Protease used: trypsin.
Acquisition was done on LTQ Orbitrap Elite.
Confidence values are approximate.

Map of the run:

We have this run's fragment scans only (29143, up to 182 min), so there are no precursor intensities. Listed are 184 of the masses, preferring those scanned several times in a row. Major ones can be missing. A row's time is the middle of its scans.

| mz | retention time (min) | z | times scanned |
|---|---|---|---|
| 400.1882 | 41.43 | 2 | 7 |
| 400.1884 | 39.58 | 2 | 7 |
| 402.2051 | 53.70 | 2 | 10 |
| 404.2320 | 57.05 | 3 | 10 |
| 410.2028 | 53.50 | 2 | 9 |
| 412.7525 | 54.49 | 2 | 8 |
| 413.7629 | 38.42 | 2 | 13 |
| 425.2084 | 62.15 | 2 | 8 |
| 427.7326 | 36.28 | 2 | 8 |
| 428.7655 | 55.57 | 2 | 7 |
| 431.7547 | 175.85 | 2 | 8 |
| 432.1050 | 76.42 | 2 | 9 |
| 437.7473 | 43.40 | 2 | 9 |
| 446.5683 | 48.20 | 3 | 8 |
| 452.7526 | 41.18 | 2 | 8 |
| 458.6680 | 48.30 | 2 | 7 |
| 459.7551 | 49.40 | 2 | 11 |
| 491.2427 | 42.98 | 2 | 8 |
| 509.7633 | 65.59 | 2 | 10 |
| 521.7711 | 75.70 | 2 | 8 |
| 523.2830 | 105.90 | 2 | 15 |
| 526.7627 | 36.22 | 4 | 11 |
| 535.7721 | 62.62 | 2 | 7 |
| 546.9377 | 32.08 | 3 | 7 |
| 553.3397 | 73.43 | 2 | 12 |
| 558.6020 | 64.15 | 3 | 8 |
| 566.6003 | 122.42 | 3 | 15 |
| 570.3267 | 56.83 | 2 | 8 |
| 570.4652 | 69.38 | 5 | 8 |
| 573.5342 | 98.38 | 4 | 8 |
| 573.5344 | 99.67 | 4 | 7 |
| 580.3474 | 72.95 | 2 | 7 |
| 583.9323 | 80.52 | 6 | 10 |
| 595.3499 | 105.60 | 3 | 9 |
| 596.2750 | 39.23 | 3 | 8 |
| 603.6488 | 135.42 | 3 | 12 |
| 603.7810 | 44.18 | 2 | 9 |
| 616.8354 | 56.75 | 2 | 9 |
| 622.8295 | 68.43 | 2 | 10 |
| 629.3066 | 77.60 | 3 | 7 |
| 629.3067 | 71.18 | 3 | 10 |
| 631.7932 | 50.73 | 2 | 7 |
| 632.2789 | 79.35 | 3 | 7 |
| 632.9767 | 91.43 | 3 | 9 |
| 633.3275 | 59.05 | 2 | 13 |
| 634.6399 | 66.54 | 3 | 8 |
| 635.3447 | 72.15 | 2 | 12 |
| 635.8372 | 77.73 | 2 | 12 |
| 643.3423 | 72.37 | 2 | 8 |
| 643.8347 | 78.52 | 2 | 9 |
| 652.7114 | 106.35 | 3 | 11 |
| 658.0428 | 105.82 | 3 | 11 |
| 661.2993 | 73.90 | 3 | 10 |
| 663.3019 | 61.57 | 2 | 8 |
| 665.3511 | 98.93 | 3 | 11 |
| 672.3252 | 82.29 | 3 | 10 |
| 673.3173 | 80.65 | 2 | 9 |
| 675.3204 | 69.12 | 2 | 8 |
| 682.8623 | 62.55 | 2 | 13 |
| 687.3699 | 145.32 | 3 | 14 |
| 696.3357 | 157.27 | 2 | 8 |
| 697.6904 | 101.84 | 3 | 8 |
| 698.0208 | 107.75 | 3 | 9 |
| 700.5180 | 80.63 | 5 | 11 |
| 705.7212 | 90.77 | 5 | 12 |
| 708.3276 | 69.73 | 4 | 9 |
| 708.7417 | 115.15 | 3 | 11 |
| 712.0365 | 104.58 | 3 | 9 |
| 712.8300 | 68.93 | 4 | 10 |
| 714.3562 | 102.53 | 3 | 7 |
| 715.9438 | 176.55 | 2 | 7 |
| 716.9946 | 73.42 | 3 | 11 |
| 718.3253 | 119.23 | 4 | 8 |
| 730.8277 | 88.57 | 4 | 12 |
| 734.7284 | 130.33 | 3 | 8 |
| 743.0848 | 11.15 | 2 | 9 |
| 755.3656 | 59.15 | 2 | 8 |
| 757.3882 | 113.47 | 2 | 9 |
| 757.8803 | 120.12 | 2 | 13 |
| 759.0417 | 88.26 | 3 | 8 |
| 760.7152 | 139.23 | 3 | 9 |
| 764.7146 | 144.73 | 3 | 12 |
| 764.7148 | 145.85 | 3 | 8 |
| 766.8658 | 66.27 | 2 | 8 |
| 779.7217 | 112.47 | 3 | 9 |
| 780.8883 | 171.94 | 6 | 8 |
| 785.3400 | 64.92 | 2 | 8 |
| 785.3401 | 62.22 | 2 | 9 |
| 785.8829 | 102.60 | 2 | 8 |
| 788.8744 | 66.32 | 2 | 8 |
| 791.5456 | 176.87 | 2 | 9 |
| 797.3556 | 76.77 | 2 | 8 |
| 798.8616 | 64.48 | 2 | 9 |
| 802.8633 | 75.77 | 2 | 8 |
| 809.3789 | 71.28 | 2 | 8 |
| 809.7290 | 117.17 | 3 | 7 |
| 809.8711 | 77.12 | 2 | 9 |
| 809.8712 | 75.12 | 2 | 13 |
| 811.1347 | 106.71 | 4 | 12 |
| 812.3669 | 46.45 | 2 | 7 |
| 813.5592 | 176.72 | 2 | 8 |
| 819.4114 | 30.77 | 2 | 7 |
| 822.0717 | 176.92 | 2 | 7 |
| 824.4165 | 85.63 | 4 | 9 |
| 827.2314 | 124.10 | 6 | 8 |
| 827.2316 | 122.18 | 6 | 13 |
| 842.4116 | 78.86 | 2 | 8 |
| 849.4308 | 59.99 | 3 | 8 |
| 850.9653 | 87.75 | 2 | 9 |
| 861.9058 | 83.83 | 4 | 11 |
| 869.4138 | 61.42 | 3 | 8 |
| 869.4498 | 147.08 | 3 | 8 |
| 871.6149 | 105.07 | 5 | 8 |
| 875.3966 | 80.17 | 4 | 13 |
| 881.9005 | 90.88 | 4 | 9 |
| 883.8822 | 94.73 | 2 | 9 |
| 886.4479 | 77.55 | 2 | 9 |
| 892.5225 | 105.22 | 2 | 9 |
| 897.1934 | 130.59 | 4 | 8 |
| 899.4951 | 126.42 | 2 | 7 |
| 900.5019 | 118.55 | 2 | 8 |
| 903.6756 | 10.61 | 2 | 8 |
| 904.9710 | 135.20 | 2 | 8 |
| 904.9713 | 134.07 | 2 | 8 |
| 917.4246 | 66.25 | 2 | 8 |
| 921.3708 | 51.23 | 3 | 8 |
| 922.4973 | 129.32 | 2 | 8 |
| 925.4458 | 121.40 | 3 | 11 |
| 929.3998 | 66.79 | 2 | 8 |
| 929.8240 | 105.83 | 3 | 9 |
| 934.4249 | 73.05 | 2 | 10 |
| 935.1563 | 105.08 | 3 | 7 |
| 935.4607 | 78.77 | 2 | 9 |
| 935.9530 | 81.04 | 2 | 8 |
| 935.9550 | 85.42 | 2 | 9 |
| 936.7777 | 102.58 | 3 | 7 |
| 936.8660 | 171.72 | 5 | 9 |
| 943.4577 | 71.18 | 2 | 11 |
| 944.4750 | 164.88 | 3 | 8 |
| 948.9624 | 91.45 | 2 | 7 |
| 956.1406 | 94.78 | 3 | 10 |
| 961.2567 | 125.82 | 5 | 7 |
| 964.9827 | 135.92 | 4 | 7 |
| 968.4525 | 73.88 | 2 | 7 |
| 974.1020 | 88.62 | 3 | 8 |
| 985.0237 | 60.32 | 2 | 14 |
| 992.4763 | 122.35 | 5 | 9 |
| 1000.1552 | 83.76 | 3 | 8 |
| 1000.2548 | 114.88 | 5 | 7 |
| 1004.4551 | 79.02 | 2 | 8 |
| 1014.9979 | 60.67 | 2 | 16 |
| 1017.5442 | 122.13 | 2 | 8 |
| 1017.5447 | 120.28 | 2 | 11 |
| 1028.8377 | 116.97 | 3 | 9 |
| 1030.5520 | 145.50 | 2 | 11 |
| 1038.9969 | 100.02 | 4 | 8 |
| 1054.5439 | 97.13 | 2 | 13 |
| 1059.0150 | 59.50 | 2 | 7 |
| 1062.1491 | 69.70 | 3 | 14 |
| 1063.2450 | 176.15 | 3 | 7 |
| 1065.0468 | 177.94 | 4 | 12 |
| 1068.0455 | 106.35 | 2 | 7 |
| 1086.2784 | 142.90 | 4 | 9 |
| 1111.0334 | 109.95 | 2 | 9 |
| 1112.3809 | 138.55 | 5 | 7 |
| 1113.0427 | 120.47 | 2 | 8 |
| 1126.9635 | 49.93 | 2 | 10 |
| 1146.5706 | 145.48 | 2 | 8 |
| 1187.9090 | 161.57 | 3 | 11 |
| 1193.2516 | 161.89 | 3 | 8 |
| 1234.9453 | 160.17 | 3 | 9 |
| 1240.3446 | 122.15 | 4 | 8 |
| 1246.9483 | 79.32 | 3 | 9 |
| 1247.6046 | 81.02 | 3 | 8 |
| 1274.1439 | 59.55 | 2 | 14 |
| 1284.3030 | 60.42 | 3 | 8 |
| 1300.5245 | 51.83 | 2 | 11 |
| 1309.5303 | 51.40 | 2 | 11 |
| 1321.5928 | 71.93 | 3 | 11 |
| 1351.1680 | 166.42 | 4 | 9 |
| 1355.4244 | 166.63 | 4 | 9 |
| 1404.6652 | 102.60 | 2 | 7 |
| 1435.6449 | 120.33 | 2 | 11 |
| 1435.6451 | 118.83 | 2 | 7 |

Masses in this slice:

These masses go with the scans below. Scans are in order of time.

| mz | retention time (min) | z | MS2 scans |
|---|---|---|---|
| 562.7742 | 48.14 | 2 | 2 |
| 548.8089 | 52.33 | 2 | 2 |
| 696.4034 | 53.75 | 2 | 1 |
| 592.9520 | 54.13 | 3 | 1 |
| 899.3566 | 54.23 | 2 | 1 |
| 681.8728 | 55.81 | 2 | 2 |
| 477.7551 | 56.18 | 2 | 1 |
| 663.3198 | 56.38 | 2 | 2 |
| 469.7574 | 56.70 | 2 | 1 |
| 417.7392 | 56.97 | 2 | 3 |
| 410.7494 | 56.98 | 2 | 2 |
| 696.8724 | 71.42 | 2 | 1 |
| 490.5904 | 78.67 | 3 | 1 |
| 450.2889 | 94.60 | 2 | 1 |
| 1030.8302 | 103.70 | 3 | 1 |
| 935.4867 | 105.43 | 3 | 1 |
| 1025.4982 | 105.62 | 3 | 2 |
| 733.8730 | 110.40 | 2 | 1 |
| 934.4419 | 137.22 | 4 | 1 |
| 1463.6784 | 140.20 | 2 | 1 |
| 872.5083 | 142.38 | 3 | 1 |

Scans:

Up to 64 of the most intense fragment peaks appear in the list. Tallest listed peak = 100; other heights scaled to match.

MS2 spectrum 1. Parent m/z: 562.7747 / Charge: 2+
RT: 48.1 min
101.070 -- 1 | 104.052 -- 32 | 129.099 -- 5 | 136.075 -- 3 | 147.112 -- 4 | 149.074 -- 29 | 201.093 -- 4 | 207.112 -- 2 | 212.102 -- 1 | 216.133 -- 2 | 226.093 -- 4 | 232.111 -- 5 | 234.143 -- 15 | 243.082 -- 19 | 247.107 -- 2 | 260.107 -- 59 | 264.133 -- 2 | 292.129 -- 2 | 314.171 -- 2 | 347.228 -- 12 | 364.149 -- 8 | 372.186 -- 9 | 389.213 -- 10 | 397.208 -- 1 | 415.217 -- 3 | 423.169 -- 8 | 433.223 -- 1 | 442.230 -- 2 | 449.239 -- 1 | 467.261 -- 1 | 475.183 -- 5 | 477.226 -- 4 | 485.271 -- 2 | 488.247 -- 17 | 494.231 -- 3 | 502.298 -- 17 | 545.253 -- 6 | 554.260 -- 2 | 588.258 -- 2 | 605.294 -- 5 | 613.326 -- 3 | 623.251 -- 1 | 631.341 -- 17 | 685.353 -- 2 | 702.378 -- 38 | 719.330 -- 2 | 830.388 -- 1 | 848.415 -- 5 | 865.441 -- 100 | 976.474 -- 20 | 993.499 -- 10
Assigned peaks: y1 +K (147.112), y3 +QN (389.213), y4 +L (502.298), y5 +E (631.341), y6 +A (702.378), y7 +Y (865.441), y7 2+ (433.223), y8 +Q (993.499), b2 +MQ (260.107), b3 +Y (423.169), b5 +AE (623.251), y3-NH3 (372.186), y4-NH3 (485.271), y5-H2O (613.326), y6-NH3 (685.353), y7-NH3 (848.415), y8-NH3 (976.474), y8-H2O 2+ (488.247), b2-NH3 (243.082), a2 (232.111), p-NH3 2+ (554.260), int QY-CO (264.133), int QY (292.129), int AEL (314.171), int YAE (364.149), int AELQ (442.230), imm(Q) (101.070), imm(M) (104.052), imm(Y) (136.075)
Candidate: MQYAELQNK (99%)

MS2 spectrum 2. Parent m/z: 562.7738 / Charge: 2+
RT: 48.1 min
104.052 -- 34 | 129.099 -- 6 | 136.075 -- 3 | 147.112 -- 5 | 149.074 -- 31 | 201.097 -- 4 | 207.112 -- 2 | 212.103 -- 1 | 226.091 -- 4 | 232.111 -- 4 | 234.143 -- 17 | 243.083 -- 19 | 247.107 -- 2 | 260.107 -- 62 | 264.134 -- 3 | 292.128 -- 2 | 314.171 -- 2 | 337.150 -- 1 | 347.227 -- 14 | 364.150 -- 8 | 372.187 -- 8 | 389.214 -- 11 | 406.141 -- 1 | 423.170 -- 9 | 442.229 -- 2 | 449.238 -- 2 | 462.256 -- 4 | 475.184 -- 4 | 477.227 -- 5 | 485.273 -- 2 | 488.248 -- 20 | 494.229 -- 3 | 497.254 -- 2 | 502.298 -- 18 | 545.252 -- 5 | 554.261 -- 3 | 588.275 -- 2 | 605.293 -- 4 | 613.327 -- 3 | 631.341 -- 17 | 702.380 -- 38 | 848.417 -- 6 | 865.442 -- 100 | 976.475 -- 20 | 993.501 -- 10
The same precursor as scan 1 and at about the same time. Recurring here: that scan's b3, y1, y3, y4, y5, y6, y7 and y8.
Assigned peaks: y1 +K (147.112), y3 +QN (389.214), y4 +L (502.298), y5 +E (631.341), y6 +A (702.380), y7 +Y (865.442), y8 +Q (993.501), y8 2+ (497.254), b2 +MQ (260.107), b3 +Y (423.170), y3-NH3 (372.187), y4-NH3 (485.273), y5-H2O (613.327), y7-NH3 (848.417), y8-NH3 (976.475), y8-H2O 2+ (488.248), b2-NH3 (243.083), b3-NH3 (406.141), a2 (232.111), p-NH3 2+ (554.261), int QY-CO (264.134), int QY (292.128), int AEL (314.171), int YAE (364.150), int AELQ (442.229), imm(M) (104.052), imm(Y) (136.075)
Candidate: MQYAELQNK (99%)

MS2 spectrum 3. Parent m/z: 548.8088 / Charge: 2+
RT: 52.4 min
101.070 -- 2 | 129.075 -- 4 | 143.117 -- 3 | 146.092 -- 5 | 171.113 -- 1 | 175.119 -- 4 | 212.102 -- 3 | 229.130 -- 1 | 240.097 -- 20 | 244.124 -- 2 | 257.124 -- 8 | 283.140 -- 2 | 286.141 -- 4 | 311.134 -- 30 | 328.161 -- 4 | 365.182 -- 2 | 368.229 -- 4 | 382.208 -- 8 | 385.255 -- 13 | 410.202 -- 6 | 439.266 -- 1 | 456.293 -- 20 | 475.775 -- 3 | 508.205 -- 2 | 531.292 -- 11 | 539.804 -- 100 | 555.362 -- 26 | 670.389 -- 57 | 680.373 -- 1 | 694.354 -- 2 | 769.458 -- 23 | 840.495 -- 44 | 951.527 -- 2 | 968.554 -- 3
Assigned peaks: y1 +R (175.119), y3 +PI (385.255), y4 +A (456.293), y5 +V (555.362), y6 +D (670.389), y7 +V (769.458), y8 +A (840.495), y9 +Q (968.554), b2 +QQ (257.124), b3 +A (328.161), y3-NH3 (368.229), y4-NH3 (439.266), y9-NH3 (951.527), y9-H2O 2+ (475.775), b2-NH3 (240.097), b3-NH3 (311.134), b4-NH3 (410.202), b7-H2O (694.354), a1 (101.070), a2 (229.130), p-H2O 2+ (539.804), int AV-CO (143.117), int AV (171.113), int AVD (286.141)
Candidate: QQAVDVAPIR (99%)

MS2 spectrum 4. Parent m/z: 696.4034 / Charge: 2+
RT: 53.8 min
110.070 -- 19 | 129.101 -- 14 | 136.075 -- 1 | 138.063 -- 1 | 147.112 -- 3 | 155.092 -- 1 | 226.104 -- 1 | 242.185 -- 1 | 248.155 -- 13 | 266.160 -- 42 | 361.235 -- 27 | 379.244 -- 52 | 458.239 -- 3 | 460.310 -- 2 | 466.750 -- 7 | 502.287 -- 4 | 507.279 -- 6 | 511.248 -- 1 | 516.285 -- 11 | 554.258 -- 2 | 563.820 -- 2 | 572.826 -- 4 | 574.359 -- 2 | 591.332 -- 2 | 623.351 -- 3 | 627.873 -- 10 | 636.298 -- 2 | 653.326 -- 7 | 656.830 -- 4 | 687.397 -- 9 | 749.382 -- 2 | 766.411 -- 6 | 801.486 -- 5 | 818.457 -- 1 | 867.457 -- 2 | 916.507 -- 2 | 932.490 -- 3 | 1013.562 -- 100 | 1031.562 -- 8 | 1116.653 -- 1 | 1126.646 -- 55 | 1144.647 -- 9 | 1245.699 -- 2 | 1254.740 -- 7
Assigned peaks: y1 +K (147.112), y4 +VIT (460.310), y5 +N (574.359), y7 +NL (801.486), y8 +D (916.507), y9 +P (1013.562), y9 2+ (507.279), y10 +I (1126.646), y10 2+ (563.820), y11 +K (1254.740), y11 2+ (627.873), b2 +HK (266.160), b3 +I (379.244), b5 +PD (591.332), b7 +NL (818.457), b8 +N (932.490), b8 2+ (466.750), b9 +V (1031.562), b9 2+ (516.285), b10 +I (1144.647), b10 2+ (572.826), b11 +T (1245.699), b11 2+ (623.351), y1-H2O (129.101), b3-H2O (361.235), b8-NH3 2+ (458.239), a10 (1116.653), p-H2O 2+ (687.397), int KI (242.185), int PDNLN (554.258), int PDNLNV (653.326), imm(H) (110.070)
Candidate: HKIPDNLNVITK (99%)

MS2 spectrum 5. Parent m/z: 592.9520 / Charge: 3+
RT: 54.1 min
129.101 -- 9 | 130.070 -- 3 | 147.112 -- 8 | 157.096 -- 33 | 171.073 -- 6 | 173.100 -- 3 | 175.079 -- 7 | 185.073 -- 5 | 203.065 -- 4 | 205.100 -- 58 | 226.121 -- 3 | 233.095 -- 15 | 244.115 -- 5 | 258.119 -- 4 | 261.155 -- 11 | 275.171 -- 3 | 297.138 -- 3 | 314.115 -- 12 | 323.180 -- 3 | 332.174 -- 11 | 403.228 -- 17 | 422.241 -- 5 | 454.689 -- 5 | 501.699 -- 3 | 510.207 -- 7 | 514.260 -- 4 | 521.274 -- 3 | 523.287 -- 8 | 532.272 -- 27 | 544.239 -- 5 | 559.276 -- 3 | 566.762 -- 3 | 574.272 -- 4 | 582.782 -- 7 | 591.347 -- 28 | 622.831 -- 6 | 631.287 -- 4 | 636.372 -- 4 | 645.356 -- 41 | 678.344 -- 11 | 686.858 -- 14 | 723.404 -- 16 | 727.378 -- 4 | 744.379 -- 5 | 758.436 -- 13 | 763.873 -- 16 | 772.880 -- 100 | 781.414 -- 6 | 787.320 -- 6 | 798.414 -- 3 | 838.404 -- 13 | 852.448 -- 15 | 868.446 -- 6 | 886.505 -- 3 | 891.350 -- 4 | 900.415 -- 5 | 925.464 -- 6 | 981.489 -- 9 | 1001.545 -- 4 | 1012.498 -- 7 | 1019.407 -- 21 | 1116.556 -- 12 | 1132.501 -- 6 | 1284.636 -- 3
Assigned peaks: y1 +K (147.112), y2 +N (261.155), y4 +AA (403.228), y5 +E (532.272), y6 +L (645.356), y6 2+ (323.180), y7 +I (758.436), y8 +Q (886.505), y9 +D (1001.545), y10 +D (1116.556), y11 2+ +K (622.831), y12 2+ +Q (686.858), y13 2+ +D (744.379), y14 2+ +G (772.880), y15 2+ +M (838.404), b2 +TM (233.095), b8 (891.350), b9 +Q (1019.407), b9 2+ (510.207), b10 +I (1132.501), b10 2+ (566.762), y1-H2O (129.101), y5-H2O (514.260), y12-NH3 2+ (678.344), y14-H2O 2+ (763.873), b9-NH3 2+ (501.699), a2 (205.100)
Candidate: TMGDQKDDQILEAANK (99%)

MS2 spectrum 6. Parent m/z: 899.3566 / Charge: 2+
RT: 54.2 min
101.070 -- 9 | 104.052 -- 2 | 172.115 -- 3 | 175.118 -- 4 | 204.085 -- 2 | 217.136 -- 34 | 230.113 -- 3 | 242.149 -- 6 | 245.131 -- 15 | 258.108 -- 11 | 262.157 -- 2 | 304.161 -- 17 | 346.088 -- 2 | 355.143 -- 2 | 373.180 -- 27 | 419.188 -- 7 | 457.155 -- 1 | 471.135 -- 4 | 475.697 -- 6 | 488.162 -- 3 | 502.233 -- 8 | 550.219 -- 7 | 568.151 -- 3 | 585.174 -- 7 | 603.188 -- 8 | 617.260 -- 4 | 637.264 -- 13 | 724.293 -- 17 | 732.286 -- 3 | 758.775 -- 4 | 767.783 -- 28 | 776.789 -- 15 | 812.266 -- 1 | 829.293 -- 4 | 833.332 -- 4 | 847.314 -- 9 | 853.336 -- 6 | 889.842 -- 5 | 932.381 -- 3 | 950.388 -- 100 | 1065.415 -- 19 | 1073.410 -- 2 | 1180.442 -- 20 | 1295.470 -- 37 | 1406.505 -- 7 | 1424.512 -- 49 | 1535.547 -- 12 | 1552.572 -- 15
Assigned peaks: y1 +R (175.118), y2 +E (304.161), y3 +D (419.188), y5 +SM (637.264), y6 +S (724.293), y7 +E (853.336), y8 +P (950.388), y8 2+ (475.697), y9 +D (1065.415), y10 +D (1180.442), y11 +D (1295.470), y12 +E (1424.512), y13 +Q (1552.572), y13 2+ (776.789), y14 2+ +L (833.332), b2 +ML (245.131), b4 +QE (502.233), b5 +D (617.260), b6 +D (732.286), b7 +D (847.314), b9 +PE (1073.410), y8-H2O (932.381), y12-H2O (1406.505), y13-NH3 (1535.547), y13-H2O 2+ (767.783), a2 (217.136), p-H2O 2+ (889.842), int QE-CO (230.113), int LQ (242.149), int QE (258.108), int DDD (346.088), int DDPE (457.155), int QEDD (488.162), imm(Q) (101.070), imm(M) (104.052)
Candidate: MLQEDDDPESSMDER via the M+1 peak (99%)

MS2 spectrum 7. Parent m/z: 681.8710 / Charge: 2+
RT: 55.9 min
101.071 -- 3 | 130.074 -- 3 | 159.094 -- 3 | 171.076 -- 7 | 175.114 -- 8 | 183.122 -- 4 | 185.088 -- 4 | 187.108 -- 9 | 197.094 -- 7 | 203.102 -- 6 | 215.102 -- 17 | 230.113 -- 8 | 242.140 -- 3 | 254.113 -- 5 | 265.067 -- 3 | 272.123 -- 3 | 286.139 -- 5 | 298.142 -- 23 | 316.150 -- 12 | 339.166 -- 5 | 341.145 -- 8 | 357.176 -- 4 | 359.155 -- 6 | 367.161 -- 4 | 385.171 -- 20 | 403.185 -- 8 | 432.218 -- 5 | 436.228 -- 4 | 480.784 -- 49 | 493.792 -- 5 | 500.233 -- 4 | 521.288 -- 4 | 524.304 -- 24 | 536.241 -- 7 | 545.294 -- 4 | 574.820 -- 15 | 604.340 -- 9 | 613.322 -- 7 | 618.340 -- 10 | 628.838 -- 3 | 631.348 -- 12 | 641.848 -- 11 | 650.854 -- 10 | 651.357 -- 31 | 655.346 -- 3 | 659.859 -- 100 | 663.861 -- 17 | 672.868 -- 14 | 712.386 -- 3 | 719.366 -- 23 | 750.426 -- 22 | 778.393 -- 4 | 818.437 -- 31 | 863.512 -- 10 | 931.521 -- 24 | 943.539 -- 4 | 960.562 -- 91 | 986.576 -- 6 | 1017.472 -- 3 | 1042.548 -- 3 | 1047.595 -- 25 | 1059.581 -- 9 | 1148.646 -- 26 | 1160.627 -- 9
Assigned peaks: y3 +FNR (436.228), y5 +KS (651.357), y6 +V (750.426), y7 +I (863.512), y8 +P (960.562), y8 2+ (480.784), y9 +S (1047.595), y9 2+ (524.304), y10 +T (1148.646), y10 2+ (574.820), y11 2+ +S (618.340), b2 +[Delta:H(2)C(2)]-TS (215.102), b3 +T (316.150), b4 +S (403.185), b5 +P (500.233), b6 +I (613.322), b7 +V (712.386), y8-NH3 (943.539), b2-H2O (197.094), b3-H2O (298.142), b4-H2O (385.171), a2 (187.108), p-H2O 2+ (672.868), int TSP (286.139)
Candidate: [Delta:H(2)C(2)]-TSTSPIVKSFNR (85%)

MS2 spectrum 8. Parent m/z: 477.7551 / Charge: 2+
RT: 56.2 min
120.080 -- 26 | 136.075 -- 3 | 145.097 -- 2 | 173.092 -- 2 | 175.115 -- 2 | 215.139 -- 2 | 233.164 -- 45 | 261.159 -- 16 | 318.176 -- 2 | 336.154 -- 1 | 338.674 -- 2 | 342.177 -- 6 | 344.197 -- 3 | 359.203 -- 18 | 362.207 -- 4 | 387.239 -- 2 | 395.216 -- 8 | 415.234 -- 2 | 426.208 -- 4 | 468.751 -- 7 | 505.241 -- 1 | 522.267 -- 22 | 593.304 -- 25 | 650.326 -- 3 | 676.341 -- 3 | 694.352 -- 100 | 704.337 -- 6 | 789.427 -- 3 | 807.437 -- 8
Assigned peaks: y3 +PSR (359.203), y4 +Y (522.267), y5 +A (593.304), y6 +T (694.352), y7 +L (807.437), b2 +FL (261.159), b3 +T (362.207), y3-NH3 (342.177), y4-NH3 (505.241), y6-H2O (676.341), y6-H2O 2+ (338.674), y7-H2O (789.427), y7-H2O 2+ (395.216), b3-H2O (344.197), b4-H2O (415.234), a2 (233.164), p-H2O 2+ (468.751), int TA-CO (145.097), int TA (173.092), int LT (215.139), int TAY (336.154), imm(F) (120.080), imm(Y) (136.075)
Candidate: FLTAYPSR (85%)

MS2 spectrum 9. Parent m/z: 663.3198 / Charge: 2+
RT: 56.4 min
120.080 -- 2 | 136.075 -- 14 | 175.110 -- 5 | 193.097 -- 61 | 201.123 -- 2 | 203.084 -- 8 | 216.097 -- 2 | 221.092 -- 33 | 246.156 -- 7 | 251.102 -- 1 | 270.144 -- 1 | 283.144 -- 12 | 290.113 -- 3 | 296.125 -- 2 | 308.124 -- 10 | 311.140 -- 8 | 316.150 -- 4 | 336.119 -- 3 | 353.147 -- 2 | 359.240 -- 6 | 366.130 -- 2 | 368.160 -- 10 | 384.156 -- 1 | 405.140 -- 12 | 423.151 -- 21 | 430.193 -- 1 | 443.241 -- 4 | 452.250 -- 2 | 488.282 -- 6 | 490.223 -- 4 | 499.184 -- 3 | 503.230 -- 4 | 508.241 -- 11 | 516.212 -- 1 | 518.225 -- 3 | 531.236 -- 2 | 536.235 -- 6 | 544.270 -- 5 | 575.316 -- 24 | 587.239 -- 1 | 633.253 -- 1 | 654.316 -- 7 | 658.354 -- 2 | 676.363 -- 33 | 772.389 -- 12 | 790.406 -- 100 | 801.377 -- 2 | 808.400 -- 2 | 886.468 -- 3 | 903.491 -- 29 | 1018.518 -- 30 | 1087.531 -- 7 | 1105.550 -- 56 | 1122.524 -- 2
Assigned peaks: y2 +AR (246.156), y3 +I (359.240), y4 +E (488.282), y5 +S (575.316), y6 +T (676.363), y7 +N (790.406), y8 +I (903.491), y8 2+ (452.250), y9 +D (1018.518), y10 +S (1105.550), b2 +GY (221.092), b3 +S (308.124), b4 +D (423.151), b5 +I (536.235), y6-H2O (658.354), y7-H2O (772.389), y8-NH3 (886.468), y8-H2O 2+ (443.241), y10-H2O (1087.531), y10-H2O 2+ (544.270), b2-H2O (203.084), b3-H2O (290.113), b4-H2O (405.140), b5-H2O (518.225), b6-NH3 (633.253), a2 (193.097), a5 (508.241), p-H2O 2+ (654.316), int NT (216.097), int YS (251.102), int SDI (316.150), int YSD (366.130), int SDIN (430.193), imm(Y) (136.075)
Candidate: GYSDINTSEIAR (99%)

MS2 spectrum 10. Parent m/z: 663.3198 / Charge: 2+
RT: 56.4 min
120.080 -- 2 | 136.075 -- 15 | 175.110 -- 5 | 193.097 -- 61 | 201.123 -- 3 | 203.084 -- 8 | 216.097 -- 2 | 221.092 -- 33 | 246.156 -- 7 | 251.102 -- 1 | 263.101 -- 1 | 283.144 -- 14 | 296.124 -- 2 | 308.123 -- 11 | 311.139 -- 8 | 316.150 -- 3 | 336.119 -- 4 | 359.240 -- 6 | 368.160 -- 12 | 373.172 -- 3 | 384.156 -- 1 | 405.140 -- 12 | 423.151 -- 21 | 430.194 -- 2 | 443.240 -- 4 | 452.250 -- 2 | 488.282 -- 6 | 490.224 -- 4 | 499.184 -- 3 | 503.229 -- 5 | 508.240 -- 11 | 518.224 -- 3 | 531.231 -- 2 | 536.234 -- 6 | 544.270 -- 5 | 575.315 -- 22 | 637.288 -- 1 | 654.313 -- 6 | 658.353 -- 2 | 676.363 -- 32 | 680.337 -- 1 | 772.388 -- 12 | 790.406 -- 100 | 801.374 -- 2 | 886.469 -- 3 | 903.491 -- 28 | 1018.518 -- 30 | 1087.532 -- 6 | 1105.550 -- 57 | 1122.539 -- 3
The same precursor as scan 9 and at about the same time. Recurring here: scan 9's y4, y5, y6, y7, y8, y8 2+, y9 and y10.
Assigned peaks: y2 +AR (246.156), y3 +I (359.240), y4 +E (488.282), y5 +S (575.315), y6 +T (676.363), y7 +N (790.406), y8 +I (903.491), y8 2+ (452.250), y9 +D (1018.518), y10 +S (1105.550), b2 +GY (221.092), b3 +S (308.123), b4 +D (423.151), b5 +I (536.234), y6-H2O (658.353), y7-H2O (772.388), y8-NH3 (886.469), y8-H2O 2+ (443.240), y10-H2O (1087.532), y10-H2O 2+ (544.270), b2-H2O (203.084), b4-H2O (405.140), b5-H2O (518.224), a2 (193.097), a5 (508.240), p-H2O 2+ (654.313), int NT (216.097), int YS (251.102), int SDI (316.150), int SDIN (430.194), imm(Y) (136.075)
Candidate: GYSDINTSEIAR (99%)

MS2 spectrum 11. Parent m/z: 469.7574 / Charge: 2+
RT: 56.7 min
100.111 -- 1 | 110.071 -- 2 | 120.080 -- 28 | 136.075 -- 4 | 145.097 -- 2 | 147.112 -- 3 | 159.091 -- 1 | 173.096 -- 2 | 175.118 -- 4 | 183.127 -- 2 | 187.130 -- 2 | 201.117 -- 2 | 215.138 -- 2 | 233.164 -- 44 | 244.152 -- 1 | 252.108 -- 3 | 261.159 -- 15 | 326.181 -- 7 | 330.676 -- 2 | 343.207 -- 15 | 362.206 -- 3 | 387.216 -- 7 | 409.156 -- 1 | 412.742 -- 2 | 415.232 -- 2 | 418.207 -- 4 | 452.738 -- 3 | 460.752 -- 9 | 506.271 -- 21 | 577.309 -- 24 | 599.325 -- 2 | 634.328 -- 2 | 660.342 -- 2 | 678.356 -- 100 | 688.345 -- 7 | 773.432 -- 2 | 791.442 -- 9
Assigned peaks: y1 +R (175.118), y3 +PA (343.207), y4 +Y (506.271), y5 +A (577.309), y6 +T (678.356), y7 +L (791.442), b2 +FL (261.159), b3 +T (362.206), y3-NH3 (326.181), y6-H2O (660.342), y6-H2O 2+ (330.676), y7-H2O (773.432), y7-H2O 2+ (387.216), b4-H2O (415.232), a2 (233.164), p-H2O 2+ (460.752), int LT (215.138), imm(F) (120.080), imm(Y) (136.075)
Candidate: FLTAYPAR (99%)

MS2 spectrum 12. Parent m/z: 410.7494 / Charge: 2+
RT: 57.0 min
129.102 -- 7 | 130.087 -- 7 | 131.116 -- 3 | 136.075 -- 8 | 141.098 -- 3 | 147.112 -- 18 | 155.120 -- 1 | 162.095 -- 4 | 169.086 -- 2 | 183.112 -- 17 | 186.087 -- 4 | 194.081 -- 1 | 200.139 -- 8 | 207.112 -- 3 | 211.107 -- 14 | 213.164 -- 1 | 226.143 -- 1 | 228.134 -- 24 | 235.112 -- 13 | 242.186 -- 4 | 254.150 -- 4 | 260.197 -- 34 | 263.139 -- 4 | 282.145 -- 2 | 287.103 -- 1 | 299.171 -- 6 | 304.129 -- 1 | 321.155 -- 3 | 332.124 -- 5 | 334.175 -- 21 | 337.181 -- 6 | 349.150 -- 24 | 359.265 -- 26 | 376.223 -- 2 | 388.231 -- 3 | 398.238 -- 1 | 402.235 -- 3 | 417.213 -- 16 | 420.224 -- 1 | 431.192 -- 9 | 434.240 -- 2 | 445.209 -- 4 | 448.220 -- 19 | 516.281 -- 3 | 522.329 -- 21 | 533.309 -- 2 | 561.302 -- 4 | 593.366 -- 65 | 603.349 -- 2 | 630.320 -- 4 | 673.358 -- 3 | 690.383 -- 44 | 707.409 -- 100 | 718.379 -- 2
Assigned peaks: y1 +K (147.112), y2 +I (260.197), y3 +V (359.265), y5 +SF (593.366), y6 +N (707.409), b2 +IN (228.134), b5 +SFV (561.302), y1-H2O (129.102), y1-NH3 (130.087), y2-H2O (242.186), y6-NH3 (690.383), b2-NH3 (211.107), b4-NH3 (445.209), a2 (200.139), a5 (533.309), p-NH3 2+ (402.235), int SFV (334.175), int NSF (349.150), int NSFV (448.220)
Candidate: INSFVIK (70%) or LNYGIIK (5%)

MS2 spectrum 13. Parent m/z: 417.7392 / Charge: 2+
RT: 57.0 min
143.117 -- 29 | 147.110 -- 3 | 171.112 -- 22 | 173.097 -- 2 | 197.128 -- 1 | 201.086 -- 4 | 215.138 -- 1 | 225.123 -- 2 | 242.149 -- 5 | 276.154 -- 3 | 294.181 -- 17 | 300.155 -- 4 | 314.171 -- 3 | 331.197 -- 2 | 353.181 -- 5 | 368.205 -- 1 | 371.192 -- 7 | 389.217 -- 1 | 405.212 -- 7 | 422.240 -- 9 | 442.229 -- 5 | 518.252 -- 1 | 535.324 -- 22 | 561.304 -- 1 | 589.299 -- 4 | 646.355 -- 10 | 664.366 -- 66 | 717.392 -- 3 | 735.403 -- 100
Assigned peaks: y2 +FK (294.181), y3 +Q (422.240), y4 +L (535.324), y5 +E (664.366), y6 +A (735.403), y6 2+ (368.205), b2 +VA (171.112), b3 +E (300.155), y3-NH3 (405.212), y5-H2O (646.355), y6-H2O (717.392), a2 (143.117), int AE (201.086), int LQ (242.149), int AEL (314.171), int ELQ-H2O (353.181), int ELQ (371.192), int LQF (389.217), int AELQ (442.229)
Candidate: VAELQFK (99%)

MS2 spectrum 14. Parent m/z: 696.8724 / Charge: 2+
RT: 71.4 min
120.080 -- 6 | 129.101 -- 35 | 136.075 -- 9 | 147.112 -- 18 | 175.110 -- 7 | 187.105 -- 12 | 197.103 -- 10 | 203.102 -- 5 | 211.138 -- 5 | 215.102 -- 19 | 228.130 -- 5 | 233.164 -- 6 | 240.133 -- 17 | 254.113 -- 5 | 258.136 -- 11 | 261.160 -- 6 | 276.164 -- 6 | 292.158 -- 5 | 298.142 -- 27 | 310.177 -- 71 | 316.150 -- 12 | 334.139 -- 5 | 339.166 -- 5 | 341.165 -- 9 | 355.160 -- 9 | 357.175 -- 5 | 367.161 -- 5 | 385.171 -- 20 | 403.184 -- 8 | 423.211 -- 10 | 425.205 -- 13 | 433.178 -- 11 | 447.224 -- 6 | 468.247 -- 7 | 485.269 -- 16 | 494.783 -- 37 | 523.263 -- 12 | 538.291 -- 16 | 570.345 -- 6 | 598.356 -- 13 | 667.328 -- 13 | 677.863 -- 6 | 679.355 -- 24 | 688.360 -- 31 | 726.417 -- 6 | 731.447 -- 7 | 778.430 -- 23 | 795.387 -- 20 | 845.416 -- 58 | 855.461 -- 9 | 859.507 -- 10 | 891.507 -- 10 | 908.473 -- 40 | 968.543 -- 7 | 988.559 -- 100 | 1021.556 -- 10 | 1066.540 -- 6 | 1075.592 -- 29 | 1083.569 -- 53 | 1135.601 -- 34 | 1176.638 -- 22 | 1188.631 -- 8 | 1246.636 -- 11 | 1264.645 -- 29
Assigned peaks: y1 +K (147.112), y2 +Y (310.177), y3 +D (425.205), y4 +L (538.291), y5 +E (667.328), y6 +Q (795.387), y7 +I (908.473), y8 +I (1021.556), y9 +N (1135.601), y10 +E (1264.645), b4 (485.269), b5 +I (598.356), b6 +Q (726.417), b7 +E (855.461), b8 +L (968.543), b9 +D (1083.569), b10 +Y (1246.636), y1-H2O (129.101), b2-H2O (240.133), b3-NH3 (355.160), b4-NH3 (468.247), b9-NH3 (1066.540), p-NH3 2+ (688.360), int ENI-H2O (339.166), int ENI (357.175), imm(Y) (136.075)
Candidate: KENIIQELDYK (99%)

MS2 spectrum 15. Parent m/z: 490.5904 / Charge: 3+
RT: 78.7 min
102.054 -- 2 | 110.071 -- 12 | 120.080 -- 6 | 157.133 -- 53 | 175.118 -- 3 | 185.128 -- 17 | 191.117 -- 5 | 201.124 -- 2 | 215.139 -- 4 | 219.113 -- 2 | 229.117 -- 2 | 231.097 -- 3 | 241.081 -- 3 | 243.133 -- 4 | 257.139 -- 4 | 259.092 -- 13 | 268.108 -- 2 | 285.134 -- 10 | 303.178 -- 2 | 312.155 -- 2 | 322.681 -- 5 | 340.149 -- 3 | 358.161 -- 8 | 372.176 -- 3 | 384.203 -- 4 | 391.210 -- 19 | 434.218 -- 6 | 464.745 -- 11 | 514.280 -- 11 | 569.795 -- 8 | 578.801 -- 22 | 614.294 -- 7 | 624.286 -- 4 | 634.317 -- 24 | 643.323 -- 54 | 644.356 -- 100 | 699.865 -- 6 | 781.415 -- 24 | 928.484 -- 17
Assigned peaks: y1 +R (175.118), y2 +Q (303.178), y3 +M (434.218), y5 +PI (644.356), y5 2+ (322.681), y6 +H (781.415), y6 2+ (391.210), y7 +F (928.484), y7 2+ (464.745), y8 2+ +V (514.280), y9 2+ +E (578.801), y10 2+ +E (643.323), y11 2+ +L (699.865), b2 +AL (185.128), y9-H2O 2+ (569.795), y10-H2O 2+ (634.317), a2 (157.133), int EV-CO (201.124), int LE-CO (215.139), int EV (229.117), int EE-CO (231.097), int EE-H2O (241.081), int LE (243.133), int FH-CO (257.139), int EE (259.092), int FH (285.134), int EEV-H2O (340.149), int EEV (358.161), int LEE (372.176), int VFH (384.203), imm(E) (102.054), imm(H) (110.071), imm(F) (120.080)
Candidate: ALEEVFHPIMQR (99%)

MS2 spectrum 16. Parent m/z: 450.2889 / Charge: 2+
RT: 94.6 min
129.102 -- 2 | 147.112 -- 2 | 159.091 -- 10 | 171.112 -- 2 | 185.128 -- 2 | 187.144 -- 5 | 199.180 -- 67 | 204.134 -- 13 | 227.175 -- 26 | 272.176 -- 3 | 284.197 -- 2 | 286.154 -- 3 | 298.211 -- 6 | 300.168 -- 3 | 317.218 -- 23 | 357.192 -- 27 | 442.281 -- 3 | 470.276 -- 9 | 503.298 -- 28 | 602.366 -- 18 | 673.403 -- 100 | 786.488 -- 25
Assigned peaks: y1 +K (147.112), y2 +G (204.134), y3 +L (317.218), y4 +W (503.298), y5 +V (602.366), y6 +A (673.403), y7 +L (786.488), b2 +LL (227.175), b3 +A (298.211), y1-H2O (129.102), a2 (199.180), int AV (171.112), int LA (185.128), int WL-CO (272.176), int LAV (284.197), int VW (286.154), int WL (300.168), int AVW (357.192), int LAVW (470.276), imm(W) (159.091)
Candidate: LLAVWLGK (99%)

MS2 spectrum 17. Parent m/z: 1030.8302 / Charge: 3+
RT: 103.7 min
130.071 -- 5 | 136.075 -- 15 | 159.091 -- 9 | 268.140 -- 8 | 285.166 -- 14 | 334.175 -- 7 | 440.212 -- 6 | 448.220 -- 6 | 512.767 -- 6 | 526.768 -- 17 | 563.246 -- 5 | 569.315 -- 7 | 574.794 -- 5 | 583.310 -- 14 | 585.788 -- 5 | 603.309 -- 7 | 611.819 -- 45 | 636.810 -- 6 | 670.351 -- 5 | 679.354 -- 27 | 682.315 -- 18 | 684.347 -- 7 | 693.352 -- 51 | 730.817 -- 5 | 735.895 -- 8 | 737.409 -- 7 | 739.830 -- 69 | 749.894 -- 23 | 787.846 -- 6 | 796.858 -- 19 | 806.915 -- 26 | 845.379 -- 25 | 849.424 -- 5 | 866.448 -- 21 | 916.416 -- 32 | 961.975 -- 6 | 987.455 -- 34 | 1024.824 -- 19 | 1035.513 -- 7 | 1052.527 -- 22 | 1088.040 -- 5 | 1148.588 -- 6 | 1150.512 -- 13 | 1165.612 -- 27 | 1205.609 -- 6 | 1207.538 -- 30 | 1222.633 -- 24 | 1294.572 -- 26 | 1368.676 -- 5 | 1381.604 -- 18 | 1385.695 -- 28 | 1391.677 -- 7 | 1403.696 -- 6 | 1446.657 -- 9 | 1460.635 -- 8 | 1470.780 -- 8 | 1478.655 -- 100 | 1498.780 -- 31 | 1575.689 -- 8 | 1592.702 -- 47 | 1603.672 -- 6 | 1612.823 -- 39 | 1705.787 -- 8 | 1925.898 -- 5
Assigned peaks: y17 (1925.898), b2 +QR (285.166), b7 (737.409), b8 +E (866.448), b9 +W (1052.527), b9 2+ (526.768), b10 +I (1165.612), b10 2+ (583.310), b11 +G (1222.633), b11 2+ (611.819), b2-NH3 (268.140), b8-NH3 (849.424), b10-NH3 (1148.588), b10-NH3 2+ (574.794), b11-NH3 (1205.609), b11-NH3 2+ (603.309), p-H2O 3+ (1024.824), imm(Y) (136.075), imm(W) (159.091)
Candidate: QRPGQGLEWIGM[Oxidation]IHPNSGSSNYNEKFK (55%)

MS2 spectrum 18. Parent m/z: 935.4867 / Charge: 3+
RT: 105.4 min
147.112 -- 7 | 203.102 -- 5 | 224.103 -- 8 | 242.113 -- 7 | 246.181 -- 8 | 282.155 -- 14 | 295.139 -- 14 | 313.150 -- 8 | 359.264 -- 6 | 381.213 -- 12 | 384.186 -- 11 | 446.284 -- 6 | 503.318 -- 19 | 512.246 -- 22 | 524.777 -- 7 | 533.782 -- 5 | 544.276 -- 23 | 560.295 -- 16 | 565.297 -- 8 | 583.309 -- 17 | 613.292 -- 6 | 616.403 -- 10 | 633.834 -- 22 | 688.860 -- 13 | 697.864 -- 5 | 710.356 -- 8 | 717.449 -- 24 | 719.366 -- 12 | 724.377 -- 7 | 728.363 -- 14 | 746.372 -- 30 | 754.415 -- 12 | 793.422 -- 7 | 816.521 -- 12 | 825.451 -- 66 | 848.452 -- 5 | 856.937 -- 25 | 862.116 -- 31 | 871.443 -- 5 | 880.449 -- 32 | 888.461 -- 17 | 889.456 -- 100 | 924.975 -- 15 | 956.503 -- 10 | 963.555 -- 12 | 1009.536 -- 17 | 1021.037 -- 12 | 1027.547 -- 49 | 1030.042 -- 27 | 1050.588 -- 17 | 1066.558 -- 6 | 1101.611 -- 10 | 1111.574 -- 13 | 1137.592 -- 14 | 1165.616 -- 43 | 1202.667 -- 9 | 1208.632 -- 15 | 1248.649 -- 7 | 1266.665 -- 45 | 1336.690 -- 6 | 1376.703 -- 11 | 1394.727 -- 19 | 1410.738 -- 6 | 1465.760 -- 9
Assigned peaks: -
Candidate: unidentified

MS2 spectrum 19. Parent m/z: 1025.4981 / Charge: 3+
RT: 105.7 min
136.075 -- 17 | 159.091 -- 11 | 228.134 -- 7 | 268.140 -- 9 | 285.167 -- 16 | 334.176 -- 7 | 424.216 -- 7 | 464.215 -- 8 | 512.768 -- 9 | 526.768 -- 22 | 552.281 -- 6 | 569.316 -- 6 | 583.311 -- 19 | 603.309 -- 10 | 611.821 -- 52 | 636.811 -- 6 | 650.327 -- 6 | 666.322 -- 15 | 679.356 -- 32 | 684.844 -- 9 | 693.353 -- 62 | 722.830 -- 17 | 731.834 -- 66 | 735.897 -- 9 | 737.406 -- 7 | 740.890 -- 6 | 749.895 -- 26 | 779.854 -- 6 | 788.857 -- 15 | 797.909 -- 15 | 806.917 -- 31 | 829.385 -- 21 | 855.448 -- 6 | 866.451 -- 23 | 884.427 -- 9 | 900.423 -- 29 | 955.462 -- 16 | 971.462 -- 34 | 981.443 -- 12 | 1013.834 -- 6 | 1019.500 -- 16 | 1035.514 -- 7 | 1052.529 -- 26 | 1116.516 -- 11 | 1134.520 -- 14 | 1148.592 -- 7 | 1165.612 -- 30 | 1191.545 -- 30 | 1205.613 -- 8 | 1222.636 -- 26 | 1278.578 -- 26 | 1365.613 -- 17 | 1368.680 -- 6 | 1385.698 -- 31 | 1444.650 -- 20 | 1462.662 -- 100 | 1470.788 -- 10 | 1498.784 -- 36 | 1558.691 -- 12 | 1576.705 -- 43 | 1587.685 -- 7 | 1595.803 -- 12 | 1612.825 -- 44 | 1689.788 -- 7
Assigned peaks: b2 +QR (285.167), b7 (737.406), b8 +E (866.451), b9 +W (1052.529), b9 2+ (526.768), b10 +I (1165.612), b10 2+ (583.311), b11 +G (1222.636), b11 2+ (611.821), b2-NH3 (268.140), b10-NH3 (1148.592), b11-NH3 (1205.613), b11-NH3 2+ (603.309), p-H2O 3+ (1019.500), imm(Y) (136.075), imm(W) (159.091)
Candidate: QRPGQGLEWIGMIHPNSGSSNYNEKFK (90%)

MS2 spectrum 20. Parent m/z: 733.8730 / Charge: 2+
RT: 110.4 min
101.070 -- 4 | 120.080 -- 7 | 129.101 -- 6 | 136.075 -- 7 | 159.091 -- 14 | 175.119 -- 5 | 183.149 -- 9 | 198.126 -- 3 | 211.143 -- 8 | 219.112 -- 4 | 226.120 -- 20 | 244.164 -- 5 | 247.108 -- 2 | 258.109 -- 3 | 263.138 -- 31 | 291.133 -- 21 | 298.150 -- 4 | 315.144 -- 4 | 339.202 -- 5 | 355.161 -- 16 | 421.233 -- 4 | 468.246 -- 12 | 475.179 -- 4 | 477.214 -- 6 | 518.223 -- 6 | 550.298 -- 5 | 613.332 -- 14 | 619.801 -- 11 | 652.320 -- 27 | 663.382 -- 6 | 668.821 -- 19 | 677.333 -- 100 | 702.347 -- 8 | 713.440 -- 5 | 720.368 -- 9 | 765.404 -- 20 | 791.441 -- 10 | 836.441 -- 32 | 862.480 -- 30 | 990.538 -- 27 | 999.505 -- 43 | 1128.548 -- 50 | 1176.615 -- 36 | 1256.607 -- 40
Assigned peaks: y1 +R (175.119), y5 (652.320), y6 +L (765.404), y7 +A (836.441), y8 +Y (999.505), y9 +E (1128.548), y10 +Q (1256.607), y11 2+ +P (677.333), b2 +LP (211.143), b3 +Q (339.202), b4 +E (468.246), b6 +YA (702.347), y10-H2O 2+ (619.801), y11-NH3 2+ (668.821), a2 (183.149), int PQ (226.120), int QE (258.109), int PQE (355.161), int PQEY (518.223), imm(Q) (101.070), imm(F) (120.080), imm(Y) (136.075), imm(W) (159.091)
Candidate: LPQEYALSGWFR (50%) or LPQEYAISGWFR (50%)

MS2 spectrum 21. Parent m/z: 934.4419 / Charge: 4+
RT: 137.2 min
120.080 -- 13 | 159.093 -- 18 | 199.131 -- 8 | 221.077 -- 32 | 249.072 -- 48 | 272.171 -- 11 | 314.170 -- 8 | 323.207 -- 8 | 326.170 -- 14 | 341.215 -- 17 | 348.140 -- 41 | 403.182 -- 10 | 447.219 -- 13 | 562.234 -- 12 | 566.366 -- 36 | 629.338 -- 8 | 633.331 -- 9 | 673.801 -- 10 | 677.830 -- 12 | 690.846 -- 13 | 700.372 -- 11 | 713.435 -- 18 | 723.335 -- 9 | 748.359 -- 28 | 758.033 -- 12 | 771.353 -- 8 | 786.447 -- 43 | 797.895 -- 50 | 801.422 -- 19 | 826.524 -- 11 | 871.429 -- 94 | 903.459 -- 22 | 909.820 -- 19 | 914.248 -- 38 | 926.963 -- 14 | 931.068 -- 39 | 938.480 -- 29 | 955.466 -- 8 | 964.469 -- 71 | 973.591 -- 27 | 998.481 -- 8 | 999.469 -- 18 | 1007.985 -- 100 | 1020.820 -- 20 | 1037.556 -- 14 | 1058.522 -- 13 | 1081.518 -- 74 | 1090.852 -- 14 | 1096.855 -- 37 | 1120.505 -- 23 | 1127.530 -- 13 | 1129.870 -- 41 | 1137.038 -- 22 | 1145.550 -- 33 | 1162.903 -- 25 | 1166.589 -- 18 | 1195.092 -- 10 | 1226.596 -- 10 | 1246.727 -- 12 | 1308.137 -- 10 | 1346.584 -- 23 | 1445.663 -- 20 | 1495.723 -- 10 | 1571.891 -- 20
Assigned peaks: y2 +PR (272.171), y5 +QTQ (629.338), y6 +A (700.372), y7 +T (801.422), y8 +H (938.480), y9 +V (1037.556), y10 +E (1166.589), y11 2+ +V (633.331), y12 2+ +D (690.846), y13 +D (1495.723), y13 2+ (748.359), y14 2+ +V (797.895), y15 2+ +F (871.429), y16 2+ +W (964.469), y17 2+ +S (1007.985), y18 2+ +F (1081.518), y19 2+ +Q (1145.550), y20 2+ +V (1195.092), y22 2+ +PE (1308.137), y26 3+ (1020.820), y27 3+ +I (1058.522), y28 3+ +D (1096.855), y29 3+ +V (1129.870), y30 3+ +V (1162.903), b2 +C[Methylthio]V (249.072), b3 +V (348.140), b5 +VD (562.234), b10 (1120.505), b12 +PE (1346.584), b12 2+ (673.801), b13 +V (1445.663), b13 2+ (723.335), y16-H2O 2+ (955.466), y17-NH3 2+ (999.469), y19-NH3 2+ (1137.038), a2 (221.077), int VVD (314.170), int PEV (326.170), imm(F) (120.080), imm(W) (159.093)
Candidate: C[Methylthio]VVVDISKDDPEVQFSWFVDDVEVHTAQTQPR (99%)

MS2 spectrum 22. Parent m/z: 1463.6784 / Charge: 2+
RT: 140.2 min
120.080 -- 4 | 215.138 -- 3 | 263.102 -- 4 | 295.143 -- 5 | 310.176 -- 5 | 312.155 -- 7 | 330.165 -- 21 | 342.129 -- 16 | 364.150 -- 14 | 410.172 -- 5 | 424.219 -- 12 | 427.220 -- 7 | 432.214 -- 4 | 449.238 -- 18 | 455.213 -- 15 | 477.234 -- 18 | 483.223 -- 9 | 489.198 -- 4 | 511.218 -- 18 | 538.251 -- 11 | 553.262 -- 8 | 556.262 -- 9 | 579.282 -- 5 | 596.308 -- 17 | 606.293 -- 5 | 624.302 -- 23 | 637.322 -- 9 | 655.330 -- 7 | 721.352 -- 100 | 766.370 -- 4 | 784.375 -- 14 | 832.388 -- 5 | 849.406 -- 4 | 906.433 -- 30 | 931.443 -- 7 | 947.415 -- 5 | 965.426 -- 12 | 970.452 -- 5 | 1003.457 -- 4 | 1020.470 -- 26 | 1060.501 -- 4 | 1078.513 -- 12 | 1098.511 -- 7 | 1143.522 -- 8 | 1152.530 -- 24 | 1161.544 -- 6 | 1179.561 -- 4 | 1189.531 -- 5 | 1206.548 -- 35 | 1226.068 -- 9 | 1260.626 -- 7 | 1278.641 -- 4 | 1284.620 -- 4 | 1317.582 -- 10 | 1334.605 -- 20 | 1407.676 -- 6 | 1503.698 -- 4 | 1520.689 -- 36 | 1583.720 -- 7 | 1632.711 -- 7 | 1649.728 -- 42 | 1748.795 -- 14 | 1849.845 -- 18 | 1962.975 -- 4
Assigned peaks: y2 +YK (310.176), y3 +N (424.219), y4 +E (553.262), y5 +A (624.302), y6 +P (721.352), y8 +GQ (906.433), y9 +N (1020.470), y10 +W (1206.548), y11 +Q (1334.605), y12 +W (1520.689), y13 +E (1649.728), y14 +V (1748.795), y15 +T (1849.845), y19 2+ (1152.530), y20 2+ +F (1226.068), b2 +IT (215.138), b7 (849.406), y9-NH3 (1003.457), y10-NH3 (1189.531), y11-NH3 (1317.582), y13-NH3 (1632.711), y19-H2O 2+ (1143.522), b3-NH3 (312.155), b5-NH3 (606.293), b7-NH3 (832.388), b8-NH3 (947.415), b9-NH3 (1060.501), b10-NH3 (1161.544), b11-NH3 (1260.626), int FF (295.143), int DIT (330.165), int PED (342.129), int PEDI (455.213), int FPED (489.198), int PEDIT (556.262), int PEDITV (655.330), imm(F) (120.080)
Candidate: ITNFFPEDITVEWQWNGQPAENYK (90%)

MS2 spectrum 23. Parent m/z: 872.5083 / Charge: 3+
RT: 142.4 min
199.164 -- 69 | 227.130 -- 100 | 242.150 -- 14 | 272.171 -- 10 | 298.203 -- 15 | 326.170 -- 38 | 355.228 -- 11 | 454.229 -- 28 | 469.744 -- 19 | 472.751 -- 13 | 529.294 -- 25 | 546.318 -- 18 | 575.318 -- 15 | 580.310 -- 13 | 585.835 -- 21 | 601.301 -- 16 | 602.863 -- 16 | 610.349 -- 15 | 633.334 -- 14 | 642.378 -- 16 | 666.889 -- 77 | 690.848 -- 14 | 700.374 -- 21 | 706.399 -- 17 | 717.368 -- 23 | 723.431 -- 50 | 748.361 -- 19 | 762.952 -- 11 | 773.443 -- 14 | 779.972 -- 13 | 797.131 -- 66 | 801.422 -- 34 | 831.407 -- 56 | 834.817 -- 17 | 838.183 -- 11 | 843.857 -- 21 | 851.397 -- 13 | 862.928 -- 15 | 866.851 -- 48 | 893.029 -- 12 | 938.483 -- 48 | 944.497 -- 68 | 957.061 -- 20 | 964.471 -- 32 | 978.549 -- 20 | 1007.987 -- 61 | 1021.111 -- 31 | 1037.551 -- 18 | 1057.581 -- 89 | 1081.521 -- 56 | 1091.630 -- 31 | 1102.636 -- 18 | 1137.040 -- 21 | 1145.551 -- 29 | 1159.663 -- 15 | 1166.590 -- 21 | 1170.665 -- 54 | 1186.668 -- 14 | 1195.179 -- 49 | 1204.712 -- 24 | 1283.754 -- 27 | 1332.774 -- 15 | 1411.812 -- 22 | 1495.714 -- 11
Assigned peaks: y4 (580.310), y5 +H (717.368), y6 +N (831.407), y7 +L (944.497), y7 2+ (472.751), y8 +I (1057.581), y8 2+ (529.294), y9 +I (1170.665), y9 2+ (585.835), y10 +L (1283.754), y10 2+ (642.378), y11 +Q (1411.812), y11 2+ (706.399), y12 2+ +I (762.952), y14 2+ +FL (893.029), y15 2+ +Q (957.061), y16 2+ +K (1021.111), y17 2+ +Y (1102.636), y18 2+ +N (1159.663), y18 3+ (773.443), y19 2+ +A (1195.179), y20 3+ +I (834.817), b5 (575.318), b8 +KQF (978.549), b9 +L (1091.630), b9 2+ (546.318), b10 +I (1204.712), b10 2+ (602.863), b11 +Q (1332.774), b11 2+ (666.889), b12 2+ +L (723.431), b13 2+ +I (779.972), y19-NH3 2+ (1186.668), int IQ (242.150)
Candidate: LIANYKQFLIQLIILNHELYR (99%)

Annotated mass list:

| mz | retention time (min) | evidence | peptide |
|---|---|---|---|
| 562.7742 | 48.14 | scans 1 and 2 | MQYAELQNK |
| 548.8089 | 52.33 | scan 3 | QQAVDVAPIR |
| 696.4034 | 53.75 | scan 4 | HKIPDNLNVITK |
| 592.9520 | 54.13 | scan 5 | TMGDQKDDQILEAANK |
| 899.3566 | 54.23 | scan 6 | MLQEDDDPESSMDER via the M+1 peak |
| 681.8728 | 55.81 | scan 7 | [Delta:H(2)C(2)]-TSTSPIVKSFNR |
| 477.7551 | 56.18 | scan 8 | FLTAYPSR |
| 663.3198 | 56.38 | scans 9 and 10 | GYSDINTSEIAR |
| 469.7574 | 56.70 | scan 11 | FLTAYPAR |
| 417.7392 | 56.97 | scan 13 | VAELQFK |
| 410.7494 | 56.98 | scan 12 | INSFVIK (uncertain) |
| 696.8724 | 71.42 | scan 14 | KENIIQELDYK |
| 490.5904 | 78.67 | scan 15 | ALEEVFHPIMQR |
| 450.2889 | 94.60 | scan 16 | LLAVWLGK |
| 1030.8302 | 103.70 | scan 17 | QRPGQGLEWIGM[Oxidation]IHPNSGSSNYNEKFK (uncertain) |
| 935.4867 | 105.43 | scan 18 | unknown |
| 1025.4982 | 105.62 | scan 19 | QRPGQGLEWIGMIHPNSGSSNYNEKFK |
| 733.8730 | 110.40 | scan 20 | LPQEYALSGWFR (I or L uncertain) |
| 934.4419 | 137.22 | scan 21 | C[Methylthio]VVVDISKDDPEVQFSWFVDDVEVHTAQTQPR |
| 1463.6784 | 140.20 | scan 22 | ITNFFPEDITVEWQWNGQPAENYK |
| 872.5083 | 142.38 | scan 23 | LIANYKQFLIQLIILNHELYR |